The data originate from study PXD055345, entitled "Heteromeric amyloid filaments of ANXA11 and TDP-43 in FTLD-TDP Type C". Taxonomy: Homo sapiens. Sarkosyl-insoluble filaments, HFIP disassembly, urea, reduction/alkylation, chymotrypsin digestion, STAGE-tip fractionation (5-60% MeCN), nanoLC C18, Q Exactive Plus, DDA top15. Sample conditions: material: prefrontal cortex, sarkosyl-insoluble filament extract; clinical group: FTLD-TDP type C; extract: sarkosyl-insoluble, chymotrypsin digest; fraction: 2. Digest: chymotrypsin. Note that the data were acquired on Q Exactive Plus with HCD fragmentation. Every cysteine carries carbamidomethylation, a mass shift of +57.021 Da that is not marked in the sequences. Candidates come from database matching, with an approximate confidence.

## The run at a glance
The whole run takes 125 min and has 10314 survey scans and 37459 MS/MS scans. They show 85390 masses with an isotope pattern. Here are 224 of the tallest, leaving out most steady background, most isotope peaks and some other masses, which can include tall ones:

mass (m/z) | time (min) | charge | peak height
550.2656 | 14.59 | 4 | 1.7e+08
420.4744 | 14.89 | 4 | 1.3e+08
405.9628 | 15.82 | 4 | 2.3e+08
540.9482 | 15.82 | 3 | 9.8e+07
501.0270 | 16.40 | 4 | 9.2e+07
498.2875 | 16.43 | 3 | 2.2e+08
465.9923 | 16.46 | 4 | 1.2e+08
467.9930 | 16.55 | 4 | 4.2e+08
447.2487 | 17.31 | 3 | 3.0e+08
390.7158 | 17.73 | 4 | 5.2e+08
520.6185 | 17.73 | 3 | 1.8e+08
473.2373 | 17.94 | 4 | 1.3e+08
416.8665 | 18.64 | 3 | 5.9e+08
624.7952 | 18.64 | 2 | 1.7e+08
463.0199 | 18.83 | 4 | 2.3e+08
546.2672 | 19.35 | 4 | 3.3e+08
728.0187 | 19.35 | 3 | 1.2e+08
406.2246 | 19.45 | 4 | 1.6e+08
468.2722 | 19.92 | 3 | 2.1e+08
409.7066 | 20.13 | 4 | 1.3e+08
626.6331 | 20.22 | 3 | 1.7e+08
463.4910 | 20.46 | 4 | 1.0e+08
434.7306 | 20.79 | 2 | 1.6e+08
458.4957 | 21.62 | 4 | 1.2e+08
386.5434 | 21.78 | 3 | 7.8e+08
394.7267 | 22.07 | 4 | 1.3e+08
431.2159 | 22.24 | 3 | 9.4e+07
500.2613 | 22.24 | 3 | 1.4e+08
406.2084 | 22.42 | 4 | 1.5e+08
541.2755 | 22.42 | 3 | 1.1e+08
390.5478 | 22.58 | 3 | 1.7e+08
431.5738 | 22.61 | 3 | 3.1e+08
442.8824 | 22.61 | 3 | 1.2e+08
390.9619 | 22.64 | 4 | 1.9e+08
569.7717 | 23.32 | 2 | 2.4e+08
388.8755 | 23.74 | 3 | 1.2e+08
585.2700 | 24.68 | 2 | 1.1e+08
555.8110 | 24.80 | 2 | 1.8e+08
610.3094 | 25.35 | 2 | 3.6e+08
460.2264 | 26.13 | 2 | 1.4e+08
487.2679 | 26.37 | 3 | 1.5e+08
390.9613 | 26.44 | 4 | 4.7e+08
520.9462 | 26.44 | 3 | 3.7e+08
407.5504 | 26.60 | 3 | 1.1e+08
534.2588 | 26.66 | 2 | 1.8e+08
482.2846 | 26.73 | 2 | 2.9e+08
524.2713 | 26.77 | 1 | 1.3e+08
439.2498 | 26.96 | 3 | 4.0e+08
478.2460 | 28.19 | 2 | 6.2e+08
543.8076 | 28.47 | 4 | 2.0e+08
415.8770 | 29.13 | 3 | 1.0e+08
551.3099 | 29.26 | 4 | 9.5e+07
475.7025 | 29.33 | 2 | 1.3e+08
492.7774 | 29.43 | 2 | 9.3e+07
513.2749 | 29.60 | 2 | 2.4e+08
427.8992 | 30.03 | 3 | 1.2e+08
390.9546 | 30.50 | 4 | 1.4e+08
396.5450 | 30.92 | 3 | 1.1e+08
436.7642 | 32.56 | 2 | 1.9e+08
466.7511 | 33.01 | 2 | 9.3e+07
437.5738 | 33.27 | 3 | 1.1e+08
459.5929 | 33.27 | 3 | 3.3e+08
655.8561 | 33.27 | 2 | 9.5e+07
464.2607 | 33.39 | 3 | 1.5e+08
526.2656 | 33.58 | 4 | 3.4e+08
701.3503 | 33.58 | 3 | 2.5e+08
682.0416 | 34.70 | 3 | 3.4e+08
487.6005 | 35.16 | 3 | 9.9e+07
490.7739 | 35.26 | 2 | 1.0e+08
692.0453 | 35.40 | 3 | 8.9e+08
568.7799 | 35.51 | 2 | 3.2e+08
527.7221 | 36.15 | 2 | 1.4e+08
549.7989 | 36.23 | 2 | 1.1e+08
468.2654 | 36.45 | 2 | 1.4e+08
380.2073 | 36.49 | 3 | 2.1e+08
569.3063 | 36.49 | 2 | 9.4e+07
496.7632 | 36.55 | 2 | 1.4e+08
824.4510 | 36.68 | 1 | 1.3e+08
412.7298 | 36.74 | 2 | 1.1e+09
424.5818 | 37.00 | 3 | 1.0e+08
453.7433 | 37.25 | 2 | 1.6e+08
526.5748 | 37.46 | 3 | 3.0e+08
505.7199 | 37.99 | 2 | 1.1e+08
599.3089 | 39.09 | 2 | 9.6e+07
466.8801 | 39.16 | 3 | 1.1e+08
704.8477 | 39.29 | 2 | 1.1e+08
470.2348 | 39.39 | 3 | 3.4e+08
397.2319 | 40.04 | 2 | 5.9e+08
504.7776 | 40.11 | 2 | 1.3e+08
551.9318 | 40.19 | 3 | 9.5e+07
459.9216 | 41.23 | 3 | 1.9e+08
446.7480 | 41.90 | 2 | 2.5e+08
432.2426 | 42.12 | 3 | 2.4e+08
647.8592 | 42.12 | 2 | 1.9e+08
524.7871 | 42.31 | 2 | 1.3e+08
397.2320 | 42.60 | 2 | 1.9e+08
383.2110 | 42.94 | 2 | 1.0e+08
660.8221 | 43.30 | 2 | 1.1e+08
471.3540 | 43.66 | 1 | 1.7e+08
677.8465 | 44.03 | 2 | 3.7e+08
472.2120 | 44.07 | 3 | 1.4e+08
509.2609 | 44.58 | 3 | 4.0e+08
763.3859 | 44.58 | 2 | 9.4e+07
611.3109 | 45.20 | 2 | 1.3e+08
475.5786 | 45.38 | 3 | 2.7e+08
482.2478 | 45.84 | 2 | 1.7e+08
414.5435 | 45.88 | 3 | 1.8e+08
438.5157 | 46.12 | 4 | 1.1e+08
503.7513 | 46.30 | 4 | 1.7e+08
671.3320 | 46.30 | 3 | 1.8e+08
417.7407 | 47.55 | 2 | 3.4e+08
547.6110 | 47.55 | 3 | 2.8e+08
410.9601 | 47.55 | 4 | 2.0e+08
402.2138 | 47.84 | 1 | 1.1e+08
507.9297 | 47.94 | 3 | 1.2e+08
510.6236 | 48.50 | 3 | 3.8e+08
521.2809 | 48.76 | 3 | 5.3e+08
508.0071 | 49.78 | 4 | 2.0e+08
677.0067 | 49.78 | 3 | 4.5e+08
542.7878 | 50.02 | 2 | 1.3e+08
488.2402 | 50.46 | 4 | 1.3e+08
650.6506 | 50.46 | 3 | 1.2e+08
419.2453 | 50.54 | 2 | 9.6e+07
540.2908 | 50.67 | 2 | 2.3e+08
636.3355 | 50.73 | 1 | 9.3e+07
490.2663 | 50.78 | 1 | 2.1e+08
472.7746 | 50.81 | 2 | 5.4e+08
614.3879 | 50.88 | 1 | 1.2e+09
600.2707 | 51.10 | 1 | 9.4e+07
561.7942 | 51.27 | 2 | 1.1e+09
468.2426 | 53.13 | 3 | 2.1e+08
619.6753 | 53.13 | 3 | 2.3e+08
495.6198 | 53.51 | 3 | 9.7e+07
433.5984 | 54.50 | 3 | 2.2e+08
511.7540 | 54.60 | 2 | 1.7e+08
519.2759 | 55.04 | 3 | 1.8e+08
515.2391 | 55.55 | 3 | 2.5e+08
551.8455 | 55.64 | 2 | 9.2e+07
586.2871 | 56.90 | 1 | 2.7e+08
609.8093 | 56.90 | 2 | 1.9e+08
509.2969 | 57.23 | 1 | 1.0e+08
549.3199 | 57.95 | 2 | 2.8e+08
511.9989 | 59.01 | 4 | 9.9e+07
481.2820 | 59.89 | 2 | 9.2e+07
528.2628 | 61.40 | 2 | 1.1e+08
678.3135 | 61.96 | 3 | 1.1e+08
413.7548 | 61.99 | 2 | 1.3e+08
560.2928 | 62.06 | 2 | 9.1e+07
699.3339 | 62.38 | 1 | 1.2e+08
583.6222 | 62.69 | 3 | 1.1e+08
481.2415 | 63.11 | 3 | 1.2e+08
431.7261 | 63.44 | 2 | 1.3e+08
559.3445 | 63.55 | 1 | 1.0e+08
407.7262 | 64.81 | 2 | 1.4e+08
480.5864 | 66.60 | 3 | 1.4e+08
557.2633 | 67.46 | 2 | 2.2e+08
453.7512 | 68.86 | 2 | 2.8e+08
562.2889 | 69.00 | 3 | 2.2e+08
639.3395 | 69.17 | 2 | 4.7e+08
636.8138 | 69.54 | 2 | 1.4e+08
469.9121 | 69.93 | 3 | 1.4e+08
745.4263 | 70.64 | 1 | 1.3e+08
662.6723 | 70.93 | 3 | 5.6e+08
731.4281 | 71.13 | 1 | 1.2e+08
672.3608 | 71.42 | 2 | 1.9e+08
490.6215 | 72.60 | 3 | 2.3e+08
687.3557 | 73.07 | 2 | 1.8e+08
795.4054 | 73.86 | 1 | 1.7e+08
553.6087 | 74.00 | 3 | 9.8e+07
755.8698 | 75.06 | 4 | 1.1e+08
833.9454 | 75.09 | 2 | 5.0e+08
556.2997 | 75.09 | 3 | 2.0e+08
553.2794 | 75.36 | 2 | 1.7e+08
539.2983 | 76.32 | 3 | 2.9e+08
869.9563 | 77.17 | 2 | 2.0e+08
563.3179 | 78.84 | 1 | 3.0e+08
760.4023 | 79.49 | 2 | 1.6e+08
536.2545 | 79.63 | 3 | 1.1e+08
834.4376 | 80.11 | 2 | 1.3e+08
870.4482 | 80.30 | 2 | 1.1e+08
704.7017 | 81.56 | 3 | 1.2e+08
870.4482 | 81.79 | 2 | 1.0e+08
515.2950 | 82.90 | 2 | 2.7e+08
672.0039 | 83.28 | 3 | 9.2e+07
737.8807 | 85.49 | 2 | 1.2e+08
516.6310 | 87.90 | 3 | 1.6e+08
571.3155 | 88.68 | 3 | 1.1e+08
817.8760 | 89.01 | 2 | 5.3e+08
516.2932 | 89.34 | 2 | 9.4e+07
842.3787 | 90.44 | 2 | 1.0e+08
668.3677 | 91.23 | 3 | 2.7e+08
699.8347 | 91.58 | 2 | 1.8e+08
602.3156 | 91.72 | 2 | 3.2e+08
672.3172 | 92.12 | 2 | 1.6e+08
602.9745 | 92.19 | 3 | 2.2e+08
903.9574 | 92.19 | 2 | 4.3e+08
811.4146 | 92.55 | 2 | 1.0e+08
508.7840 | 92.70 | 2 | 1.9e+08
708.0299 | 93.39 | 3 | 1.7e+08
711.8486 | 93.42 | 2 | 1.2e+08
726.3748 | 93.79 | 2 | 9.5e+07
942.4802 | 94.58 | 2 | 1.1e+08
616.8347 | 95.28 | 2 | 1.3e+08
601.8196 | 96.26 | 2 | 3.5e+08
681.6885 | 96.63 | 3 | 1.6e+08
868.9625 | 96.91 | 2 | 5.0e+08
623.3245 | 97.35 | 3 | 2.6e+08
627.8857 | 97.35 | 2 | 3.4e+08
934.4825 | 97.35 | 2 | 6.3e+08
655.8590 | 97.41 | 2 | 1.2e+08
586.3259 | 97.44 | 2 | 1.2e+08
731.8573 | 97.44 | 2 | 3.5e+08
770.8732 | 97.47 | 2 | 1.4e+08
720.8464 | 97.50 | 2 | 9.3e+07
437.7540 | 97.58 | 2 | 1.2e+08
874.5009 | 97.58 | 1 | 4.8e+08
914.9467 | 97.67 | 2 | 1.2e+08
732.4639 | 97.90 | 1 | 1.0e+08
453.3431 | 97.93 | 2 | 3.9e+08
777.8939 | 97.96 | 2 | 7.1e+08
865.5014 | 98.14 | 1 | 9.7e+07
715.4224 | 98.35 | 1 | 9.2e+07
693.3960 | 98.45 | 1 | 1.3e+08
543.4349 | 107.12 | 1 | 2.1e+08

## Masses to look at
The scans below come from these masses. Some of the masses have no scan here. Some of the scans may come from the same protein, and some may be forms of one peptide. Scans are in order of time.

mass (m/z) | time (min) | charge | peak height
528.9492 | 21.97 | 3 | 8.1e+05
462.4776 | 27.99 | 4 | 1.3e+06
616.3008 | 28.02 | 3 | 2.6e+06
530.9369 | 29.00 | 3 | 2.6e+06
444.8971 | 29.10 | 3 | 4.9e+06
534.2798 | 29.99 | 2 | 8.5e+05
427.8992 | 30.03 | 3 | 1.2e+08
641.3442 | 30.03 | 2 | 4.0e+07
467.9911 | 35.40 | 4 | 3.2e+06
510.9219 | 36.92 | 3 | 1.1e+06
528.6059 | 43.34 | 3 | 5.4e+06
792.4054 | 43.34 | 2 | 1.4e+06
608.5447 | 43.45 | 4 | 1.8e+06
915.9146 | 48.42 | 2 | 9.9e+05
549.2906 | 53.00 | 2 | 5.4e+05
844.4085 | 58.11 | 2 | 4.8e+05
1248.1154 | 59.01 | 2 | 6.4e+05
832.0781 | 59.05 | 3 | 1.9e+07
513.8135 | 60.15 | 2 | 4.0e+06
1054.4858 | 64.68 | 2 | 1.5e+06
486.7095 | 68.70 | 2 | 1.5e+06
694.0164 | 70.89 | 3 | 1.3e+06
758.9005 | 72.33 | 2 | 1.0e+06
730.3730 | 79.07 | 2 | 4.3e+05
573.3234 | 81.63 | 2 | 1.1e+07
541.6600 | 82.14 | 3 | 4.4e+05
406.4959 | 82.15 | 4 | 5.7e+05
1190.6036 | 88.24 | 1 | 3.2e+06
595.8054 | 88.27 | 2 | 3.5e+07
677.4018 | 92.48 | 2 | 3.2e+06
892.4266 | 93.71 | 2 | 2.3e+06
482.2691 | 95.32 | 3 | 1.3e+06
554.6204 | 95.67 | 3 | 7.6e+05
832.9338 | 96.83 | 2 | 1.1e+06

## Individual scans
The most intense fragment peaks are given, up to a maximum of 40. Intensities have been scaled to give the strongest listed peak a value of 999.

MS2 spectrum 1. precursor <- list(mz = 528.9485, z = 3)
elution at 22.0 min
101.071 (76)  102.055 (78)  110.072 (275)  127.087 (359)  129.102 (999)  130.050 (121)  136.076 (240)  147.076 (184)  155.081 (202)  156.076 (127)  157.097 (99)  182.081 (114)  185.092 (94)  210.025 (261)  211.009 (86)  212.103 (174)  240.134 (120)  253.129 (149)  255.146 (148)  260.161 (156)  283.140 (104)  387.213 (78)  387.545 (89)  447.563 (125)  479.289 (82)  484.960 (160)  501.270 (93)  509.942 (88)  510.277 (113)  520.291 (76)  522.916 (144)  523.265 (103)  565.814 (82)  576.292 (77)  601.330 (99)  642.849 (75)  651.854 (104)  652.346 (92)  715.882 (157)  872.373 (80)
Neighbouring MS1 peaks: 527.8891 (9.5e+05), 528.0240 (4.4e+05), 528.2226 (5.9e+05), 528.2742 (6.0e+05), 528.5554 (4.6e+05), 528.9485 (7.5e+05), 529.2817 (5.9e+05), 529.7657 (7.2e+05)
Call: none found

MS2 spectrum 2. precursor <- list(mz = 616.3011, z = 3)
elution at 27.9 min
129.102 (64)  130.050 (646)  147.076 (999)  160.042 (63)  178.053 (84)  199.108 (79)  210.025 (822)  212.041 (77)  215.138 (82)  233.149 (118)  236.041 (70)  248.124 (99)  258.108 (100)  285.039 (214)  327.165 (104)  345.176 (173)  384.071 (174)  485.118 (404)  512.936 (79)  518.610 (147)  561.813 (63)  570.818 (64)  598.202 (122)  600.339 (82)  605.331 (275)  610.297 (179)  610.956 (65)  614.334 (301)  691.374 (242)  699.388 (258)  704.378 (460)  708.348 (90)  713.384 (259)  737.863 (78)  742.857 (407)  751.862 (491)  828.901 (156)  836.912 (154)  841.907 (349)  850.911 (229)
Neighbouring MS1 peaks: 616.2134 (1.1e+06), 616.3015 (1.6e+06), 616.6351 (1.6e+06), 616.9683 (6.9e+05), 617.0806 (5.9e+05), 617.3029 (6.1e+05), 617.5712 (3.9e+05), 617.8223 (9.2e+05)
Call: CDPRKREQMLTSPTQ [90%]
Interpreted peaks: 147.076 is y1, 248.124 is y2, 345.176 is y3, 708.348 is b11^2, 751.862 is b12^2, 850.911 is b14^2, 130.050 is y1-17, 327.165 is y3-18, 742.857 is b12-18^2, 841.907 is b14-18^2, 610.297 is precursor-18^3, 199.108 is int(PT), 215.138 is int(LT), 258.108 is int(EQ)

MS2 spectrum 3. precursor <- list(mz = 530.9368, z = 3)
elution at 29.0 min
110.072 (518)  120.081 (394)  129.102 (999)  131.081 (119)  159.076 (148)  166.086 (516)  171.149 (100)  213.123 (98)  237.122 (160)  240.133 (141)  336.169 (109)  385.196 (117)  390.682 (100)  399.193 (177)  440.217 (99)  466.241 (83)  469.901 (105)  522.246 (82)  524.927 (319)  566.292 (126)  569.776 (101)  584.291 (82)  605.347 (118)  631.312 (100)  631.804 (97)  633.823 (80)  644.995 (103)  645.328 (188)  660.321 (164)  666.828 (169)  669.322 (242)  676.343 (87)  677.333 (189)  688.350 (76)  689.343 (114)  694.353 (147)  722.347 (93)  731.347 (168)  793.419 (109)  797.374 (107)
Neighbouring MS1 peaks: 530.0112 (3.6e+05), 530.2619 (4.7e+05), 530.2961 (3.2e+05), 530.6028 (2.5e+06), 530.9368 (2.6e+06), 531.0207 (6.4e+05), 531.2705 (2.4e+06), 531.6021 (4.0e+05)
Call: KESDLSHVQNKSAF isolated at M+1 [99%]
Interpreted peaks: 166.086 is y1, 237.122 is y2, 566.292 is y5, 694.353 is y6, 793.419 is y7, 666.828 is y12^2, 731.347 is y13^2, 660.321 is b6, 797.374 is b7, 399.193 is b7^2, 569.776 is b10^2, 633.823 is b11^2, 677.333 is b12^2, 676.343 is y6-18, 722.347 is y13-18^2, 240.133 is b2-18, 390.682 is b7-17^2, 440.217 is b8-17^2, 524.927 is precursor-17^3, 131.081 is int(SA-28), 159.076 is int(SA), 110.072 is imm(H), 120.081 is imm(F)

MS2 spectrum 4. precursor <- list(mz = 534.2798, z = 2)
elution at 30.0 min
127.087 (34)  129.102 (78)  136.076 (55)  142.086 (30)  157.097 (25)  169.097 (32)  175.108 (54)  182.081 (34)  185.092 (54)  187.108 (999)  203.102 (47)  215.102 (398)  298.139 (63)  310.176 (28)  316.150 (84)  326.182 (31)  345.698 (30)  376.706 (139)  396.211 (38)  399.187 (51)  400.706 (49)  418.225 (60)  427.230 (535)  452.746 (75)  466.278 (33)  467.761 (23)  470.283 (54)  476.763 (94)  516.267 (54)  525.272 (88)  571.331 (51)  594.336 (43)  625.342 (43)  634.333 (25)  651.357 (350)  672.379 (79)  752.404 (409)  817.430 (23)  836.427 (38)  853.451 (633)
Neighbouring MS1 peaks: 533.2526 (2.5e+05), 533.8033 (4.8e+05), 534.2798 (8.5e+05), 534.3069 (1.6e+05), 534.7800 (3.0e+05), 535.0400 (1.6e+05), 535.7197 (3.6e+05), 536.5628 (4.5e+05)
Call: DVTTGQRKY [99%]
Interpreted peaks: 182.081 is y1, 310.176 is y2, 466.278 is y3, 594.336 is y4, 651.357 is y5, 326.182 is y5^2, 752.404 is y6, 376.706 is y6^2, 853.451 is y7, 427.230 is y7^2, 476.763 is y8^2, 215.102 is b2, 316.150 is b3, 634.333 is y5-17, 836.427 is y7-17, 418.225 is y7-18^2, 467.761 is y8-18^2, 298.139 is b3-18, 399.187 is b4-18, 187.108 is a2, 525.272 is precursor-18^2, 175.108 is int(TT-28), 185.092 is int(TT-18), 203.102 is int(TT), 470.283 is int(GQRK), 136.076 is imm(Y)

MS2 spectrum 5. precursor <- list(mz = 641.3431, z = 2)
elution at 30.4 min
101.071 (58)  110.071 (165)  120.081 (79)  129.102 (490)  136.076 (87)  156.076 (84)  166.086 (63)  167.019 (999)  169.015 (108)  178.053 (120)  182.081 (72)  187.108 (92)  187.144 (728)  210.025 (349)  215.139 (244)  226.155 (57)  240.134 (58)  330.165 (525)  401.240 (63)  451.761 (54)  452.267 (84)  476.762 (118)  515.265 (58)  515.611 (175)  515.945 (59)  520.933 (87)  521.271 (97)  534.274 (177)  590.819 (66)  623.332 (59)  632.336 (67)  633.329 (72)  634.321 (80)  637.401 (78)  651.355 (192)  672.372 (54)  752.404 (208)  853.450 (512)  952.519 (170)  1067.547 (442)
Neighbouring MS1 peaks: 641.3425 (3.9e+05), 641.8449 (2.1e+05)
Relative to scan 4, this peptide measures about 214.13 Da heavier. Shared peaks include that scan's y1, y5, y6, y7 and y8^2.
Call: TLDVTTGQRKY [99%]
Interpreted peaks: 182.081 is y1, 651.355 is y5, 752.404 is y6, 853.450 is y7, 952.519 is y8, 476.762 is y8^2, 1067.547 is y9, 534.274 is y9^2, 590.819 is y10^2, 215.139 is b2, 330.165 is b3, 187.144 is a2, 632.336 is precursor-18^2, 101.071 is imm(Q), 136.076 is imm(Y)

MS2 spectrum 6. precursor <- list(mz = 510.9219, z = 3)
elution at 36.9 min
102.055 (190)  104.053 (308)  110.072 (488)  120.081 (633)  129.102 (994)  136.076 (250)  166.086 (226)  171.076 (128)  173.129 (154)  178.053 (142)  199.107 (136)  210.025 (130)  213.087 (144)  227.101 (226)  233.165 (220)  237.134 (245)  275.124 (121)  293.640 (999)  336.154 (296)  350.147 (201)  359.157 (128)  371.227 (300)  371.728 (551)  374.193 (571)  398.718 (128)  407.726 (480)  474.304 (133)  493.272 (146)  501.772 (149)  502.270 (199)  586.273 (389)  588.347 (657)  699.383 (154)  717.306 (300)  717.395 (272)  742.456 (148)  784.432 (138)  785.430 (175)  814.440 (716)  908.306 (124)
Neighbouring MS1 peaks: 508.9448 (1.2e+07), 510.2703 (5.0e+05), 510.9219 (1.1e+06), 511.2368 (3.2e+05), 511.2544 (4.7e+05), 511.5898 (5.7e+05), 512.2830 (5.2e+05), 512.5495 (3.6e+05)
Call: VHHPDMPENSRVL [99%]
Interpreted peaks: 474.304 is y4, 588.347 is y5, 717.395 is y6, 814.440 is y7, 407.726 is y7^2, 237.134 is b2, 374.193 is b3, 586.273 is b5, 293.640 is b5^2, 717.306 is b6, 359.157 is b6^2, 699.383 is y6-18, 398.718 is y7-18^2, 199.107 is int(PE-28), 213.087 is int(PD), 227.101 is int(PE), 275.124 is int(HH), 350.147 is int(HPD), 102.055 is imm(E), 104.053 is imm(M), 110.072 is imm(H)

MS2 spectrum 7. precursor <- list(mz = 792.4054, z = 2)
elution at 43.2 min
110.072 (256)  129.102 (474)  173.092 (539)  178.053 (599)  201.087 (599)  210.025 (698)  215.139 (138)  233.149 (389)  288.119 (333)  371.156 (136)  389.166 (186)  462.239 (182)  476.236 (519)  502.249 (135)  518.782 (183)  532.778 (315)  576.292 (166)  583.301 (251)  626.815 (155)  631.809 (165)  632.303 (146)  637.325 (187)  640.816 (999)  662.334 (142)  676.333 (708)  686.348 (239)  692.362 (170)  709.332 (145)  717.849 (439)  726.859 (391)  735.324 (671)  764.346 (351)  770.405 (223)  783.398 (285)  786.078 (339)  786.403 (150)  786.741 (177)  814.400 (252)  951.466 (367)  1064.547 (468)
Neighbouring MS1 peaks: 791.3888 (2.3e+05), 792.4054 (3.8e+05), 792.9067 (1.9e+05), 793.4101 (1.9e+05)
Call: AESGNKVQHITDATL [99%]
Interpreted peaks: 233.149 is y2, 770.405 is y7, 692.362 is y13^2, 201.087 is b2, 288.119 is b3, 686.348 is b7, 814.400 is b8, 951.466 is b9, 476.236 is b9^2, 1064.547 is b10, 532.778 is b10^2, 583.301 is b11^2, 640.816 is b12^2, 676.333 is b13^2, 726.859 is b14^2, 215.139 is y2-18, 502.249 is y5-18, 631.809 is b12-18^2, 632.303 is b12-17^2, 717.849 is b14-18^2, 173.092 is a2, 783.398 is precursor-18^2, 389.166 is int(TDAT), 110.072 is imm(H)

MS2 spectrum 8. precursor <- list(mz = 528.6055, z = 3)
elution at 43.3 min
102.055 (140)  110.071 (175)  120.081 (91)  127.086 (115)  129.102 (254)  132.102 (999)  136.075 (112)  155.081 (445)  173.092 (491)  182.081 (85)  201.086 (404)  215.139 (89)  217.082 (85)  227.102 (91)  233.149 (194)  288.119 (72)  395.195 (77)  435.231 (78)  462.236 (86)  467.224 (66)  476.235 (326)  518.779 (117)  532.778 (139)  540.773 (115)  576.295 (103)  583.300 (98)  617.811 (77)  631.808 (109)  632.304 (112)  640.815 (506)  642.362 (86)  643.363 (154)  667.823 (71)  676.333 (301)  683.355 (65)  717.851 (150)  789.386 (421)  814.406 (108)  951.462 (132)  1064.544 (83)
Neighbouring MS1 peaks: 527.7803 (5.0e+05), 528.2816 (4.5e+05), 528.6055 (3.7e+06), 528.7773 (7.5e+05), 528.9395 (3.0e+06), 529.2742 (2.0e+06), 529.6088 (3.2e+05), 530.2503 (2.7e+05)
Same neutral mass as scan 7, in a different charge state and at about the same time. The peaks in common include scan 7's b9, b9^2, b10, b10^2, b11^2, b12^2, b13^2 and y2.
Call: AESGNKVQHITDATL [99%]
Interpreted peaks: 132.102 is y1, 233.149 is y2, 201.086 is b2, 288.119 is b3, 814.406 is b8, 951.462 is b9, 476.235 is b9^2, 1064.544 is b10, 532.778 is b10^2, 583.300 is b11^2, 640.815 is b12^2, 676.333 is b13^2, 215.139 is y2-18, 683.355 is y13-18^2, 631.808 is b12-18^2, 632.304 is b12-17^2, 667.823 is b13-17^2, 717.851 is b14-18^2, 173.092 is a2, 217.082 is int(ES), 467.224 is int(HITD), 102.055 is imm(E), 110.071 is imm(H)

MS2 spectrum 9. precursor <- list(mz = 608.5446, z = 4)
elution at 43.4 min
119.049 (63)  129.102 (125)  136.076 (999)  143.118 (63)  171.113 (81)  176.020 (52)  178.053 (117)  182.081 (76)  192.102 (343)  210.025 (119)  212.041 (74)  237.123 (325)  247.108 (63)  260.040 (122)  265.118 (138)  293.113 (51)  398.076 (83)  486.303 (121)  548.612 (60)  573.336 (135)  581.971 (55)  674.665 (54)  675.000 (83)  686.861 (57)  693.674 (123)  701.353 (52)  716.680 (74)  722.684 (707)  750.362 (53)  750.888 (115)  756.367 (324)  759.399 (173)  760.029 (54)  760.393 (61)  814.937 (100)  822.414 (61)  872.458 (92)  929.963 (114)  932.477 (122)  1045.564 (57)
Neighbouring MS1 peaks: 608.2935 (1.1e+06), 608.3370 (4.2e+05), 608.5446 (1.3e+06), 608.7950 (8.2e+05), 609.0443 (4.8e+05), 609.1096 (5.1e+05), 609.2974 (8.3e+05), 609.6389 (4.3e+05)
Call: YTSGYDDKQERQSLGESPRTL isolated at M+1 [99%]
Interpreted peaks: 486.303 is y4, 573.336 is y5, 759.399 is y7, 686.861 is y12^2, 750.888 is y13^2, 814.937 is y14^2, 872.458 is y15^2, 581.971 is y15^3, 929.963 is y16^2, 674.665 is y17^3, 693.674 is y18^3, 722.684 is y19^3, 756.367 is y20^3, 265.118 is b2, 247.108 is b2-18, 237.123 is a2, 143.118 is int(LG-28), 171.113 is int(LG), 136.076 is imm(Y), 675.000 is y17^3 iso1

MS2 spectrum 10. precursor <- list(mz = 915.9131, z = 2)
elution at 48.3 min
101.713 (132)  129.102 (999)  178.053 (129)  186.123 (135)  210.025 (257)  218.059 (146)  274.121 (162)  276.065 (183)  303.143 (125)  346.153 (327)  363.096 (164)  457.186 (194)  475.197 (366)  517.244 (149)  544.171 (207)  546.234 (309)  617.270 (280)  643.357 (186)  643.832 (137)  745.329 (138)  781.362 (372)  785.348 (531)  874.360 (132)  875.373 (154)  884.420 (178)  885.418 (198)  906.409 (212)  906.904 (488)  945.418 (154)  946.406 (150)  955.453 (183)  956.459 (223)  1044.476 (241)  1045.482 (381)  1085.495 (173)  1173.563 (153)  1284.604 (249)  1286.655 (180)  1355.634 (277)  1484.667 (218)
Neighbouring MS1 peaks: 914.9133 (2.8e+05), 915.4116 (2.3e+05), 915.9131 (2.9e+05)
Call: CGKEAAQEAVKLCDSY isolated at M+2 [90%]; or CGKEAAQ(+0.98)EAVKLCDSY isolated at M+1 [10%]
Interpreted peaks, taking the likeliest candidate: 544.171 is y4, 785.348 is y6, 884.420 is y7, 955.453 is y8, 218.059 is b2, 346.153 is b3, 475.197 is b4, 546.234 is b5, 617.270 is b6, 745.329 is b7, 1044.476 is b10, 457.186 is b4-18, 363.096 is int(CDS), 517.244 is int(KLCD), 885.418 is y7 iso1, 956.459 is y8 iso1, 1045.482 is b10 iso1

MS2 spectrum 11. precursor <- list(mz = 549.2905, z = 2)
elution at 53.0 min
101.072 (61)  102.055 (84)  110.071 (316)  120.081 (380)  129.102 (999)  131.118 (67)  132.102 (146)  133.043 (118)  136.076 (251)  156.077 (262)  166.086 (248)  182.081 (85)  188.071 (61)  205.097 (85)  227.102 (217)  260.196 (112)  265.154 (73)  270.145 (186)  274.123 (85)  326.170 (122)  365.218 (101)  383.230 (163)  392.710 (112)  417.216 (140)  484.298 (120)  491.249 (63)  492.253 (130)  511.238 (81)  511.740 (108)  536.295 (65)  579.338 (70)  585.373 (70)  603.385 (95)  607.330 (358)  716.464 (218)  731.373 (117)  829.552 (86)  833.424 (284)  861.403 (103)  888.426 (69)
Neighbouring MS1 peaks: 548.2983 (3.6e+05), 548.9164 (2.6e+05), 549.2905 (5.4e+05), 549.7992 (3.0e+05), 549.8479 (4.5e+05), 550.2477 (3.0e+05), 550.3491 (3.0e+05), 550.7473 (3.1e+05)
Call: ERHLAPEVF [95%]
Interpreted peaks: 166.086 is y1, 265.154 is y2, 491.249 is y4, 536.295 is b4, 607.330 is b5, 833.424 is b7, 417.216 is b7^2, 102.055 is a1, 579.338 is a5, 326.170 is int(PEV), 110.071 is imm(H), 120.081 is imm(F)

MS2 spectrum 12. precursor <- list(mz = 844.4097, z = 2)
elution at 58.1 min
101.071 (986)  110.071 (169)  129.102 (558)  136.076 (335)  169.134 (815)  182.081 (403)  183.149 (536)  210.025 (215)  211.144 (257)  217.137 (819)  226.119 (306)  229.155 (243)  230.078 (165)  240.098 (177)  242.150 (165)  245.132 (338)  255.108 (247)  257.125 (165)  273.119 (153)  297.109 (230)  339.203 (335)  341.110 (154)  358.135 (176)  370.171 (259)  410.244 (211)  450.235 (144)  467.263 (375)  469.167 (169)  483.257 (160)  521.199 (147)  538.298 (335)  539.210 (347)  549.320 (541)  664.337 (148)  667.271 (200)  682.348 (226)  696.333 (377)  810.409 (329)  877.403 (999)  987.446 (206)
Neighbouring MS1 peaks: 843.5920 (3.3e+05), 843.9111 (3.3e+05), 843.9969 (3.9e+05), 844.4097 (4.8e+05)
Call: GSQPIAQQPLQQGGDY isolated at M+1 [99%]
Interpreted peaks: 182.081 is y1, 297.109 is y2, 539.210 is y5, 667.271 is y6, 877.403 is y8, 273.119 is b3, 370.171 is b4, 483.257 is b5, 682.348 is b7, 810.409 is b8, 521.199 is y5-18, 987.446 is y9-18, 255.108 is b3-18, 664.337 is b7-18, 230.078 is int(GGD), 339.203 is int(QPI), 358.135 is int(QGGD), 467.263 is int(QQPL), 538.298 is int(PIAQQ), 101.071 is imm(Q), 136.076 is imm(Y)

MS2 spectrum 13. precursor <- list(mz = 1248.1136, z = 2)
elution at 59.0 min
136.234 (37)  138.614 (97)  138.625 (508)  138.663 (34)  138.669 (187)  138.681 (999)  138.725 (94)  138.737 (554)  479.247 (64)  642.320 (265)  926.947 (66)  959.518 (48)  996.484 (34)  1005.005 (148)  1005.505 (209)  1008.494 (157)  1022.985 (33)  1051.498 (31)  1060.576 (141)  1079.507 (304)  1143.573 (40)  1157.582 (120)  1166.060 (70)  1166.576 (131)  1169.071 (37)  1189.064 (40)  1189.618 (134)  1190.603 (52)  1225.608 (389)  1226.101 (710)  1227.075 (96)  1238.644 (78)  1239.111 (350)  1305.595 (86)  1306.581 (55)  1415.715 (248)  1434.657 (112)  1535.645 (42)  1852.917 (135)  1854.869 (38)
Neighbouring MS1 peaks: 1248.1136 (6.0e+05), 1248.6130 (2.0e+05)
Call: TGPTERPPNEPEETPVQRPSLY isolated at M+1 [90%]
Interpreted peaks: 479.247 is y4, 959.518 is y8, 1060.576 is y9, 1189.618 is y10, 1415.715 is y12, 1852.917 is y16, 926.947 is y16^2, 1005.005 is y17^2, 642.320 is b6, 1079.507 is b10, 1305.595 is b12, 1434.657 is b13, 1008.494 is b18^2, 996.484 is y17-17^2, 1239.111 is precursor-17^2, 1005.505 is y17^2 iso1

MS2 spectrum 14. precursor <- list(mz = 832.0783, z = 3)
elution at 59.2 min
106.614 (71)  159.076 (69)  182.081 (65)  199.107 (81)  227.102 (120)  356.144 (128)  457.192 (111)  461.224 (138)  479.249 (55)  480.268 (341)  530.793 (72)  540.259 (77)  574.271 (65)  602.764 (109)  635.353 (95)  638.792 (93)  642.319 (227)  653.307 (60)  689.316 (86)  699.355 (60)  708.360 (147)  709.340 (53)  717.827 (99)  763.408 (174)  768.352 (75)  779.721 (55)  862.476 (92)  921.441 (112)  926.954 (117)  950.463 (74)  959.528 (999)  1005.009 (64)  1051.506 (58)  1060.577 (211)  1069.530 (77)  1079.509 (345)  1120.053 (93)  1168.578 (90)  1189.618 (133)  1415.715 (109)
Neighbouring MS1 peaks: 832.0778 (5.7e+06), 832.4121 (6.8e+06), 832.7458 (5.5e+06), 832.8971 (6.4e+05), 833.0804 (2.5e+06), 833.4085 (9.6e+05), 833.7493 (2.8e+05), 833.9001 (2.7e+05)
Call: TGPTERPPNEPEETPVQRPSLY [99%]
Interpreted peaks: 182.081 is y1, 479.249 is y4, 635.353 is y5, 763.408 is y6, 862.476 is y7, 959.528 is y8, 480.268 is y8^2, 1060.577 is y9, 530.793 is y9^2, 1189.618 is y10, 1415.715 is y12, 708.360 is y12^2, 926.954 is y16^2, 1005.009 is y17^2, 1069.530 is y18^2, 1120.053 is y19^2, 1168.578 is y20^2, 159.076 is b2, 642.319 is b6, 950.463 is b9, 1079.509 is b10, 540.259 is b10^2, 653.307 is b12^2, 717.827 is b13^2, 768.352 is b14^2, 699.355 is y12-18^2, 921.441 is b17-18^2, 199.107 is int(PT), 227.102 is int(EP), 356.144 is int(EPE), 457.192 is int(PEET)

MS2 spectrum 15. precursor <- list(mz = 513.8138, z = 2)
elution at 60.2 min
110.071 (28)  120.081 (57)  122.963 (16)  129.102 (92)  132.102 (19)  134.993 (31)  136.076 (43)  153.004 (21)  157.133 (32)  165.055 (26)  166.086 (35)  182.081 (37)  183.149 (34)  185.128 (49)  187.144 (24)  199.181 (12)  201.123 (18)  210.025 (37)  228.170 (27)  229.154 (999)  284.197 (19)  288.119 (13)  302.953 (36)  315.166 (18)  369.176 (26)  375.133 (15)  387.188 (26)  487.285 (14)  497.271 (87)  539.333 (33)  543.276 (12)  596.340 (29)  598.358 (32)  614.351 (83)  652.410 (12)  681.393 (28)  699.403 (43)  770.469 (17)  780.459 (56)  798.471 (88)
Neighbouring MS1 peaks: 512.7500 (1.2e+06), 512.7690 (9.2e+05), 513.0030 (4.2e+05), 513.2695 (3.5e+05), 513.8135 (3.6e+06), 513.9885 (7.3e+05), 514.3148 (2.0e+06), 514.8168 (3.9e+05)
Call: AIVKGETVPL [95%]
Interpreted peaks: 132.102 is y1, 229.154 is y2, 185.128 is b2, 284.197 is b3, 598.358 is b6, 699.403 is b7, 798.471 is b8, 681.393 is b7-18, 780.459 is b8-18, 157.133 is a2, 201.123 is int(TV), 228.170 is int(VK), 288.119 is int(GET), 315.166 is int(KGE), 387.188 is int(GETV)

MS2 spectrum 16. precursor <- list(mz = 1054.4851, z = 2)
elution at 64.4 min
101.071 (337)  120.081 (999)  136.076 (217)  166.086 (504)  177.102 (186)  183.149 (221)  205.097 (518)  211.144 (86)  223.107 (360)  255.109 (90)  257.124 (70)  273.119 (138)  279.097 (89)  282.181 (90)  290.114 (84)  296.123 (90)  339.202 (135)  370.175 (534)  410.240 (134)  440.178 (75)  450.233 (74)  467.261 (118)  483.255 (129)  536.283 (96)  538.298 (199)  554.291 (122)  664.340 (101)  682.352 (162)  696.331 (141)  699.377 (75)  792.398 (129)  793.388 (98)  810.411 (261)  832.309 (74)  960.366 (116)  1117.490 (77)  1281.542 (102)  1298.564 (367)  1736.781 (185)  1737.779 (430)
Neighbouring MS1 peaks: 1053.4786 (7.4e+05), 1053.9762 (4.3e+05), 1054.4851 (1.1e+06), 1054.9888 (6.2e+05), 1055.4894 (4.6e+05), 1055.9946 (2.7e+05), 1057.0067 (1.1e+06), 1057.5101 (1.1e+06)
Call: GSQPIAQQPLQQGGDYSGNY [99%]
Interpreted peaks: 296.123 is y2, 440.178 is y4, 832.309 is y8, 960.366 is y9, 1298.564 is y12, 273.119 is b3, 370.175 is b4, 483.255 is b5, 554.291 is b6, 682.352 is b7, 810.411 is b8, 279.097 is y2-17, 1281.542 is y12-17, 255.109 is b3-18, 536.283 is b6-18, 664.340 is b7-18, 792.398 is b8-18, 793.388 is b8-17, 282.181 is int(PIA), 339.202 is int(QPI), 410.240 is int(QPIA), 467.261 is int(QQPL), 538.298 is int(PIAQQ), 101.071 is imm(Q), 136.076 is imm(Y)

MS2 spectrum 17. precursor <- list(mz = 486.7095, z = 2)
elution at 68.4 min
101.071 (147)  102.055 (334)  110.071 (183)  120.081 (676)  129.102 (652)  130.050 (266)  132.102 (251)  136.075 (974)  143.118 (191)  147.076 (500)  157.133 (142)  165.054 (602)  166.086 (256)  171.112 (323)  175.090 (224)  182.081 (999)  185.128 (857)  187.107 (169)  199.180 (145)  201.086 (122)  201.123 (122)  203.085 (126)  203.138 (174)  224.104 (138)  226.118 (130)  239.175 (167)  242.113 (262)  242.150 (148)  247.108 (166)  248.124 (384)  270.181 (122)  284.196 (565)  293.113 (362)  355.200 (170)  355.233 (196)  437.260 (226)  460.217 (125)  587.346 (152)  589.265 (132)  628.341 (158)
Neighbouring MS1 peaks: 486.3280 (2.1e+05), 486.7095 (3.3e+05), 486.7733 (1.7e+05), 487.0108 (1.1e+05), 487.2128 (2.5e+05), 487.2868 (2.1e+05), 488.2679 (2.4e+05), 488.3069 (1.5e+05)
Call: no peptide assigned

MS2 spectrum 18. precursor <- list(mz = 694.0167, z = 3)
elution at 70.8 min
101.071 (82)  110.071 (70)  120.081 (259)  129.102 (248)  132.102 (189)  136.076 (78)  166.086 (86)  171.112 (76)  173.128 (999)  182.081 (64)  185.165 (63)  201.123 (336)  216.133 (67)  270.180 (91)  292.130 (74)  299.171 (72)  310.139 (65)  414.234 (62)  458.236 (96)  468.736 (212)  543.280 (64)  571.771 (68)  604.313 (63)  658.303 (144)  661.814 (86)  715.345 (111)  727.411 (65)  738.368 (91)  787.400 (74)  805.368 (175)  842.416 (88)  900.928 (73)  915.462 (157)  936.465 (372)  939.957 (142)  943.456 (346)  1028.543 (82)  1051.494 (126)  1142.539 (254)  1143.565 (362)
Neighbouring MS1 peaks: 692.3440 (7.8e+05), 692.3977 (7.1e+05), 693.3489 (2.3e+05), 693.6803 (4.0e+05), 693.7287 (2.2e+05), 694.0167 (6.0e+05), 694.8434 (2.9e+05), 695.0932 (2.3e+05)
Call: SITTRNNQLDPTSKEDFL isolated at M+1 [90%]
Interpreted peaks: 132.102 is y1, 738.368 is y6, 936.465 is y8, 468.736 is y8^2, 1051.494 is y9, 939.957 is y16^2, 201.123 is b2, 787.400 is b7, 915.462 is b8, 458.236 is b8^2, 1028.543 is b9, 1143.565 is b10, 173.128 is a2, 216.133 is int(SK), 414.234 is int(PTSK), 543.280 is int(PTSKE), 658.303 is int(PTSKED), 101.071 is imm(Q), 120.081 is imm(F)

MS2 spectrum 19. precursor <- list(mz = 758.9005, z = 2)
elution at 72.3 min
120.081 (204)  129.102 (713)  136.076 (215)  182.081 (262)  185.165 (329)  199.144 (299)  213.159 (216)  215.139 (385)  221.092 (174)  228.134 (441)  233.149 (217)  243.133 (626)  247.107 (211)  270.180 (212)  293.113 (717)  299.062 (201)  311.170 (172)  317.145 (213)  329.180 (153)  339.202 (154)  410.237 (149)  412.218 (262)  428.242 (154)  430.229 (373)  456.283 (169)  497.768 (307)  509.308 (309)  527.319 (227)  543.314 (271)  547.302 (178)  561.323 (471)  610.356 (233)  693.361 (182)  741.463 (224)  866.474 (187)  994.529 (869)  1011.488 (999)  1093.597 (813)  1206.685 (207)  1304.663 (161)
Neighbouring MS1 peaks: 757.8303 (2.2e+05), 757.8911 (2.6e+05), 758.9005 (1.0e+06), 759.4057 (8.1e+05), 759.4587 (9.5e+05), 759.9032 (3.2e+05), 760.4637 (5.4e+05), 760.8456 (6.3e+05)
Call: KLQQPEAAAGVLEY [90%]
Interpreted peaks: 182.081 is y1, 866.474 is b8, 994.529 is b10, 497.768 is b10^2, 1093.597 is b11, 547.302 is b11^2, 1206.685 is b12, 293.113 is y2-18, 228.134 is int(AGV), 270.180 is int(GVL), 136.076 is imm(Y)

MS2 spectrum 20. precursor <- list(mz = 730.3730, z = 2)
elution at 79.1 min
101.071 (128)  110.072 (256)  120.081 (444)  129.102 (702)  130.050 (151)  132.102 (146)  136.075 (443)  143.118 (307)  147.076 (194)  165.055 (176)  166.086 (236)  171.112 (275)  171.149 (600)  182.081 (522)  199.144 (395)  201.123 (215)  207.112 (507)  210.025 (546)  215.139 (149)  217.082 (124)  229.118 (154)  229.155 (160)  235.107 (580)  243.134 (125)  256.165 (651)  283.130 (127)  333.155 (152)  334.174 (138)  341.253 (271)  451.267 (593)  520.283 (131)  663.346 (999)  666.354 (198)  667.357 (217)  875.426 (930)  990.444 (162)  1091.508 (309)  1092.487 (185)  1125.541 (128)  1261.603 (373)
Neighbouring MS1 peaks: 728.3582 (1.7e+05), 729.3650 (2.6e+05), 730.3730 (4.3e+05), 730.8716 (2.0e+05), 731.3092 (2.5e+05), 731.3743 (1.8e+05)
Call: VVGITDPDPDIRY [99%]
Interpreted peaks: 182.081 is y1, 451.267 is y3, 663.346 is y5, 875.426 is y7, 990.444 is y8, 1091.508 is y9, 1261.603 is y11, 199.144 is b2, 256.165 is b3, 171.149 is a2, 143.118 is int(GI-28), 171.112 is int(GI), 201.123 is int(DI-28), 215.139 is int(IT), 217.082 is int(TD), 229.118 is int(DI), 136.075 is imm(Y)

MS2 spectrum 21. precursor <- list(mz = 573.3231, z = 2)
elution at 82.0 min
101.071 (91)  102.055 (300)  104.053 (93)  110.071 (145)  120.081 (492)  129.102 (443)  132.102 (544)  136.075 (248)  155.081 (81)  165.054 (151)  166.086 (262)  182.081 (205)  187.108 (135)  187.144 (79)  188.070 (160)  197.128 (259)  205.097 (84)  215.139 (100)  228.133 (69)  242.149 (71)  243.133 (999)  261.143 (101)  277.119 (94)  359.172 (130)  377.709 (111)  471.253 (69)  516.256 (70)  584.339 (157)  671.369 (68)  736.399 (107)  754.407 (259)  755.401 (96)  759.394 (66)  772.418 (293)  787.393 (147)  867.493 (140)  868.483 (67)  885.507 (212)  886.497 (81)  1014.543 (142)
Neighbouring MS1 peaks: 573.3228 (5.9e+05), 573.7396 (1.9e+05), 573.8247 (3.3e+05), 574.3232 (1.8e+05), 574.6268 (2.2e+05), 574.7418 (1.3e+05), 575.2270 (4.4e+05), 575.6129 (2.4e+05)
Call: KDVQLSTIEL [99%]
Interpreted peaks: 132.102 is y1, 261.143 is y2, 471.253 is b4, 584.339 is b5, 671.369 is b6, 772.418 is b7, 885.507 is b8, 1014.543 is b9, 243.133 is y2-18, 754.407 is b7-18, 755.401 is b7-17, 377.709 is b7-18^2, 867.493 is b8-18, 868.483 is b8-17, 187.144 is int(TI-28), 197.128 is int(TI-18), 215.139 is int(TI), 228.133 is int(VQ), 242.149 is int(QL), 101.071 is imm(Q), 102.055 is imm(E)

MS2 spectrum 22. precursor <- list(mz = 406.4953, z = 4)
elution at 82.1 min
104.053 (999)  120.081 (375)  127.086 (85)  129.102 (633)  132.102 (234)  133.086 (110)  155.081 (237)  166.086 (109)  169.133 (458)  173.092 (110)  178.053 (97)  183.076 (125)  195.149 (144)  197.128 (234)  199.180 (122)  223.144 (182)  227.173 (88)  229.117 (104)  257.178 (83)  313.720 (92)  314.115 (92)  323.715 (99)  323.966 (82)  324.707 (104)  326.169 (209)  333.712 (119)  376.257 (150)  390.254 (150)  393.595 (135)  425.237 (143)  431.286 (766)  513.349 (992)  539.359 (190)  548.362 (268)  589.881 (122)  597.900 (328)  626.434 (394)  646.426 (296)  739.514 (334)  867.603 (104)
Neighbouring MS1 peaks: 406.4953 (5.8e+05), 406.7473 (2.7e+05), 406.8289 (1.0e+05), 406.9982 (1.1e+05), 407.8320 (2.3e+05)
Call: EAMPVEVKLLPRKL [99%]
Interpreted peaks: 132.102 is y1, 513.349 is y4, 257.178 is y4^2, 626.434 is y5, 313.720 is y5^2, 739.514 is y6, 867.603 is y7, 548.362 is y9^2, 597.900 is y10^2, 646.426 is y11^2, 431.286 is y11^3, 323.715 is y11^4, 539.359 is y9-18^2, 183.076 is b2-18, 314.115 is b3-18, 173.092 is a2, 169.133 is int(PV-28), 197.128 is int(PV), 199.180 is int(LL-28), 227.173 is int(LL), 229.117 is int(VE), 326.169 is int(PVE), 425.237 is int(PVEV), 104.053 is imm(M), 323.966 is y11^4 iso1

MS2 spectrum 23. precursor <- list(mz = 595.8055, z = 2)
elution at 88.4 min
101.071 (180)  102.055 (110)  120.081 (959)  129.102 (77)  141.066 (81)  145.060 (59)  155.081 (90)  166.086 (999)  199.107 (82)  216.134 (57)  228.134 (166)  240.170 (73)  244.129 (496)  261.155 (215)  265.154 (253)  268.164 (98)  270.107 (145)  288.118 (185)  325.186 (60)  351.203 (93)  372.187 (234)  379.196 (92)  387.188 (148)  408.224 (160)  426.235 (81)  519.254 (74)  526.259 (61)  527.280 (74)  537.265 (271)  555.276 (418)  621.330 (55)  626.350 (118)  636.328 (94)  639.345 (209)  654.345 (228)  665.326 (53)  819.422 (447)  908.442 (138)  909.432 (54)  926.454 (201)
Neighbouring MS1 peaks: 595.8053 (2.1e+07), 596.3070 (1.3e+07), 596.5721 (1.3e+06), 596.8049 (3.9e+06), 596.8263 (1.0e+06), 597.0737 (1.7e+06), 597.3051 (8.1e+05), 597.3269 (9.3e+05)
Call: SGVQPGIGTEVF [99%]
Interpreted peaks: 166.086 is y1, 265.154 is y2, 819.422 is y8, 145.060 is b2, 244.129 is b3, 372.187 is b4, 526.259 is b6, 639.345 is b7, 926.454 is b10, 621.330 is b7-18, 908.442 is b10-18, 909.432 is b10-17, 216.134 is a3, 155.081 is int(PG), 228.134 is int(VQ), 268.164 is int(PGI), 270.107 is int(GTE-18), 288.118 is int(GTE), 325.186 is int(VQP), 387.188 is int(GTEV), 426.235 is int(PGIGT), 555.276 is int(PGIGTE), 101.071 is imm(Q), 102.055 is imm(E), 120.081 is imm(F)

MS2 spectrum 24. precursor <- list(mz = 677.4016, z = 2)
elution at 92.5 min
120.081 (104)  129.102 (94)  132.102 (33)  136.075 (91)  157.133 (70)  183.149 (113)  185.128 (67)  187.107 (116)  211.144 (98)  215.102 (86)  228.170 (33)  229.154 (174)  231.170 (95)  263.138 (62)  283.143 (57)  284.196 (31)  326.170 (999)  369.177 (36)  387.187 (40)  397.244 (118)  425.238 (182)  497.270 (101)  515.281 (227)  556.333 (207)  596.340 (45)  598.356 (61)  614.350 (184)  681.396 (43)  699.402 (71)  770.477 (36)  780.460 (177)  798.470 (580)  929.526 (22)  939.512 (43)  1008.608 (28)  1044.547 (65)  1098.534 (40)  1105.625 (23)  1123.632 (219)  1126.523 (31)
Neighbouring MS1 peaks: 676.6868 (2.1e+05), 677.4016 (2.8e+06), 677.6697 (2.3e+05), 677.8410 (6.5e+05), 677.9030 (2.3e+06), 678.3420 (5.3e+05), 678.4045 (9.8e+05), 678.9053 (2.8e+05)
Relative to scan 15, this peptide measures about 327.18 Da heavier. The peaks in common include that scan's b2, b3, b6, b7, b8 and y1. Shifted by that mass: scan 15's y2 to 556.333 (y5 here).
Call: AIVKGETVPLDVL [99%]
Interpreted peaks: 132.102 is y1, 231.170 is y2, 556.333 is y5, 185.128 is b2, 284.196 is b3, 598.356 is b6, 699.402 is b7, 798.470 is b8, 1008.608 is b10, 1123.632 is b11, 681.396 is b7-18, 780.460 is b8-18, 1105.625 is b11-18, 157.133 is a2, 770.477 is a8, 326.170 is int(PLD), 387.187 is int(GETV), 425.238 is int(VPLD)

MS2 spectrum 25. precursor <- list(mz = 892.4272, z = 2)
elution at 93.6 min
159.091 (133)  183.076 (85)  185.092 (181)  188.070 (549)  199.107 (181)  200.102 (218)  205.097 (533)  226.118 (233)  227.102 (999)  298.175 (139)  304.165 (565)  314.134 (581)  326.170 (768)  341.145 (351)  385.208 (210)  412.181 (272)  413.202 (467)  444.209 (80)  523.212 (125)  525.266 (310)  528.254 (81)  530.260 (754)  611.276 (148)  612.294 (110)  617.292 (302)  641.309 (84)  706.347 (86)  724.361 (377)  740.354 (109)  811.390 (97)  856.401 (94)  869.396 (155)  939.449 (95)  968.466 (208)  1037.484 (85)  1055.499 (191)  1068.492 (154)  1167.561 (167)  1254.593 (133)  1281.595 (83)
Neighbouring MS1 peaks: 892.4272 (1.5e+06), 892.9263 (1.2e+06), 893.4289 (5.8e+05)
Call: AQPQDALSQEVSPEVW [99%]
Interpreted peaks: 205.097 is y1, 304.165 is y2, 530.260 is y4, 617.292 is y5, 200.102 is b2, 611.276 is b6, 724.361 is b7, 811.390 is b8, 939.449 is b9, 1068.492 is b10, 1167.561 is b11, 1254.593 is b12, 183.076 is b2-17, 523.212 is b5-17, 706.347 is b7-18, 314.134 is int(SPE), 326.170 is int(PEV), 341.145 is int(PQD), 412.181 is int(PQDA), 413.202 is int(EVSP), 444.209 is int(SQEV), 525.266 is int(PQDAL), 612.294 is int(PQDALS), 159.091 is imm(W)

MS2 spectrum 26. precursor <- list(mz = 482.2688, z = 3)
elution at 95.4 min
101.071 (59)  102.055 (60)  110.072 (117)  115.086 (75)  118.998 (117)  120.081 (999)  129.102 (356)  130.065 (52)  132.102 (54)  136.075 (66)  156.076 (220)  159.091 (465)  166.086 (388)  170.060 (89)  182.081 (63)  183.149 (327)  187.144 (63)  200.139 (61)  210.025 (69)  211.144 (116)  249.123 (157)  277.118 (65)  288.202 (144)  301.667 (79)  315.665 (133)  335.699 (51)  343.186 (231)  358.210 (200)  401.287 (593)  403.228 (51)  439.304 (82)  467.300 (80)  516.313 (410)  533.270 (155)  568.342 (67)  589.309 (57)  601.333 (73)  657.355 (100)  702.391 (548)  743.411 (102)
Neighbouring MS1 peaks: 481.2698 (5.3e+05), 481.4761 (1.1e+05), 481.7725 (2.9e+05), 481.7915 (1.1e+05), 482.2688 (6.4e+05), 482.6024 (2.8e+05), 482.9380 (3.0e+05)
Call: FEKAGPIWDLRL [99%]
Interpreted peaks: 132.102 is y1, 288.202 is y2, 401.287 is y3, 516.313 is y4, 702.391 is y5, 277.118 is b2, 533.270 is b5, 315.665 is b6^2, 743.411 is b7, 657.355 is b11^2, 343.186 is y5-17^2, 249.123 is a2, 183.149 is int(PI-28), 200.139 is int(KA), 211.144 is int(PI), 102.055 is imm(E), 120.081 is imm(F), 159.091 is imm(W)

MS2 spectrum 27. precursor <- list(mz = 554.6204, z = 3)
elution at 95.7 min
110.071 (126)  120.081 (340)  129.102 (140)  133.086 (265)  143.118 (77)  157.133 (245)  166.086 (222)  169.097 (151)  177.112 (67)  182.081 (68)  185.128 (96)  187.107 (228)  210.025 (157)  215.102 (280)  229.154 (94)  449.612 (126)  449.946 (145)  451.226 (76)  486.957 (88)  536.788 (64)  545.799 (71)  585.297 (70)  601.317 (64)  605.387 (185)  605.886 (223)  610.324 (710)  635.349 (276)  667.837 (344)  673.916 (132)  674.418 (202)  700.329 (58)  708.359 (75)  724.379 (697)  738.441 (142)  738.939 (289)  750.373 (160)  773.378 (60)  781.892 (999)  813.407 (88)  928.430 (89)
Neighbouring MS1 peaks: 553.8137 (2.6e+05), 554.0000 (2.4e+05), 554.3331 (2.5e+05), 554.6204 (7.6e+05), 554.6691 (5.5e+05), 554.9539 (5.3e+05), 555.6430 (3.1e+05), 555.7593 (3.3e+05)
Call: VDLDERAIDALREF [99%]
Interpreted peaks: 166.086 is y1, 451.226 is y3, 635.349 is y5, 750.373 is y6, 545.799 is y9^2, 610.324 is y10^2, 667.837 is y11^2, 724.379 is y12^2, 781.892 is y13^2, 215.102 is b2, 601.317 is y10-18^2, 773.378 is y13-17^2, 187.107 is a2, 157.133 is int(AI-28), 185.128 is int(AI), 120.081 is imm(F)

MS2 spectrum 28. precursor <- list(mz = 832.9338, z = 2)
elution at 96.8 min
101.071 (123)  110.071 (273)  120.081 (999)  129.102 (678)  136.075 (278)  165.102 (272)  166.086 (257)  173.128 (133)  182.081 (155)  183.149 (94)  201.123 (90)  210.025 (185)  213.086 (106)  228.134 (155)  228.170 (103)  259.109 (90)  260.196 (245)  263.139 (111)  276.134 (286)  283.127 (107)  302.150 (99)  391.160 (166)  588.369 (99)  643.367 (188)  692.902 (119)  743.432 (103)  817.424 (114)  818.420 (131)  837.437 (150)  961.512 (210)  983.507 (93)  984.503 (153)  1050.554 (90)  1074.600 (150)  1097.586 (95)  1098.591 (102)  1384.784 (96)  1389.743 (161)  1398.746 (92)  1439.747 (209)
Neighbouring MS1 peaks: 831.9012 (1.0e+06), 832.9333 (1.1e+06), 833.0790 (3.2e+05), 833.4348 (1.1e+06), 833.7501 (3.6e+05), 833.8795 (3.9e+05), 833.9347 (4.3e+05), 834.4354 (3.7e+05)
Call: FQDSLINQMTQVKL [99%]
Interpreted peaks: 260.196 is y2, 588.369 is y5, 961.512 is y8, 1074.600 is y9, 1389.743 is y12, 276.134 is b2, 391.160 is b3, 259.109 is b2-17, 101.071 is imm(Q), 120.081 is imm(F)

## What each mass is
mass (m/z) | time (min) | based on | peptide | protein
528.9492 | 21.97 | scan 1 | not assigned | -
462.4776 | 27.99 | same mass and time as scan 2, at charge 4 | CDPRKREQMLTSPTQ | AGK
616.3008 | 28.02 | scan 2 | CDPRKREQMLTSPTQ | AGK
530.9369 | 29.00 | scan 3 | KESDLSHVQNKSAF isolated at M+1 | HNRNPR
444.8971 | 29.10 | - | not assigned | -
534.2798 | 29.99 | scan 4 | DVTTGQRKY | HNRNPR (or a close relative)
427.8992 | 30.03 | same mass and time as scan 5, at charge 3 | TLDVTTGQRKY | HNRNPR (or a close relative)
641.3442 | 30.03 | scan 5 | TLDVTTGQRKY | HNRNPR (or a close relative)
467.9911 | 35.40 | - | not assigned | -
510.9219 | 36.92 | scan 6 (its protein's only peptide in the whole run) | VHHPDMPENSRVL | ERAL1 (rests on one peptide)
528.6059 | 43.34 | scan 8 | AESGNKVQHITDATL | AGK
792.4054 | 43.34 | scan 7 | AESGNKVQHITDATL | AGK
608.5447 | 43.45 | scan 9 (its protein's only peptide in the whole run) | YTSGYDDKQERQSLGESPRTL isolated at M+1 | ABLIM1 (rests on one peptide)
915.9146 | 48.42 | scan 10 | CGKEAAQEAVKLCDSY isolated at M+2 | HNRNPR
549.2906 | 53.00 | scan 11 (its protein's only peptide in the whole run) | ERHLAPEVF | ABLIM1 (rests on one peptide)
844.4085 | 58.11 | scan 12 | GSQPIAQQPLQQGGDY isolated at M+1 | HNRNPR
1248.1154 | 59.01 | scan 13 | TGPTERPPNEPEETPVQRPSLY isolated at M+1 | AGK
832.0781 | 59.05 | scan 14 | TGPTERPPNEPEETPVQRPSLY | AGK
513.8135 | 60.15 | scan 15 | AIVKGETVPL | AGK
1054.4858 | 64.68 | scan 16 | GSQPIAQQPLQQGGDYSGNY | HNRNPR
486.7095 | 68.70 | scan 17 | not assigned | -
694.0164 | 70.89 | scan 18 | SITTRNNQLDPTSKEDFL isolated at M+1 | AGK
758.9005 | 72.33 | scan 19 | KLQQPEAAAGVLEY | MTOR
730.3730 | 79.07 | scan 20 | VVGITDPDPDIRY | MTOR
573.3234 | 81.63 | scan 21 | KDVQLSTIEL | AGK
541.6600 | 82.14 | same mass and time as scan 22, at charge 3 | EAMPVEVKLLPRKL | AGK
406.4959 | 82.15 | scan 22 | EAMPVEVKLLPRKL | AGK
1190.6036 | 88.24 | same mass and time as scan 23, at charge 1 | SGVQPGIGTEVF | HNRNPR
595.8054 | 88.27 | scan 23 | SGVQPGIGTEVF | HNRNPR
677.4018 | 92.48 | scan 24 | AIVKGETVPLDVL | AGK
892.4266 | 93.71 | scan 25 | AQPQDALSQEVSPEVW | AGK
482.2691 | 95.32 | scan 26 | FEKAGPIWDLRL | HNRNPR (or a close relative)
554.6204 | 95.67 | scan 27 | VDLDERAIDALREF | HNRNPR
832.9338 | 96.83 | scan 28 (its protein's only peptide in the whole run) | FQDSLINQMTQVKL | INPP4A (rests on one peptide)

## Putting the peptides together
- Scans 2, 7, 8, 13, 14, 15, 18, 21, 22, 24 and 25: 9 peptides of Acylglycerol kinase, mitochondrial (AGK, Q53H12). These scans cover residues 166-193, 255-276, 288-331, 391-404 and 408-422 of its 422 residues.
- Scans 3, 4, 5, 10, 12, 16, 23, 26 and 27: 9 peptides of Heterogeneous nuclear ribonucleoprotein R (HNRNPR, O43390). These scans cover residues 58-71, 84-97, 137-147, 157-168, 185-196, 214-229 and 595-614 of its 633 residues. 3 of the peptides could also come from a close relative.
- Scans 9 and 11: 2 peptides of Actin-binding LIM protein 1 (ABLIM1, O14639). These scans cover residues 410-430 and 741-749 of its 778 residues.
- Scans 19 and 20: 2 peptides of Serine/threonine-protein kinase mTOR (MTOR, P42345). These scans cover residues 661-673 and 1422-1435 of its 2549 residues.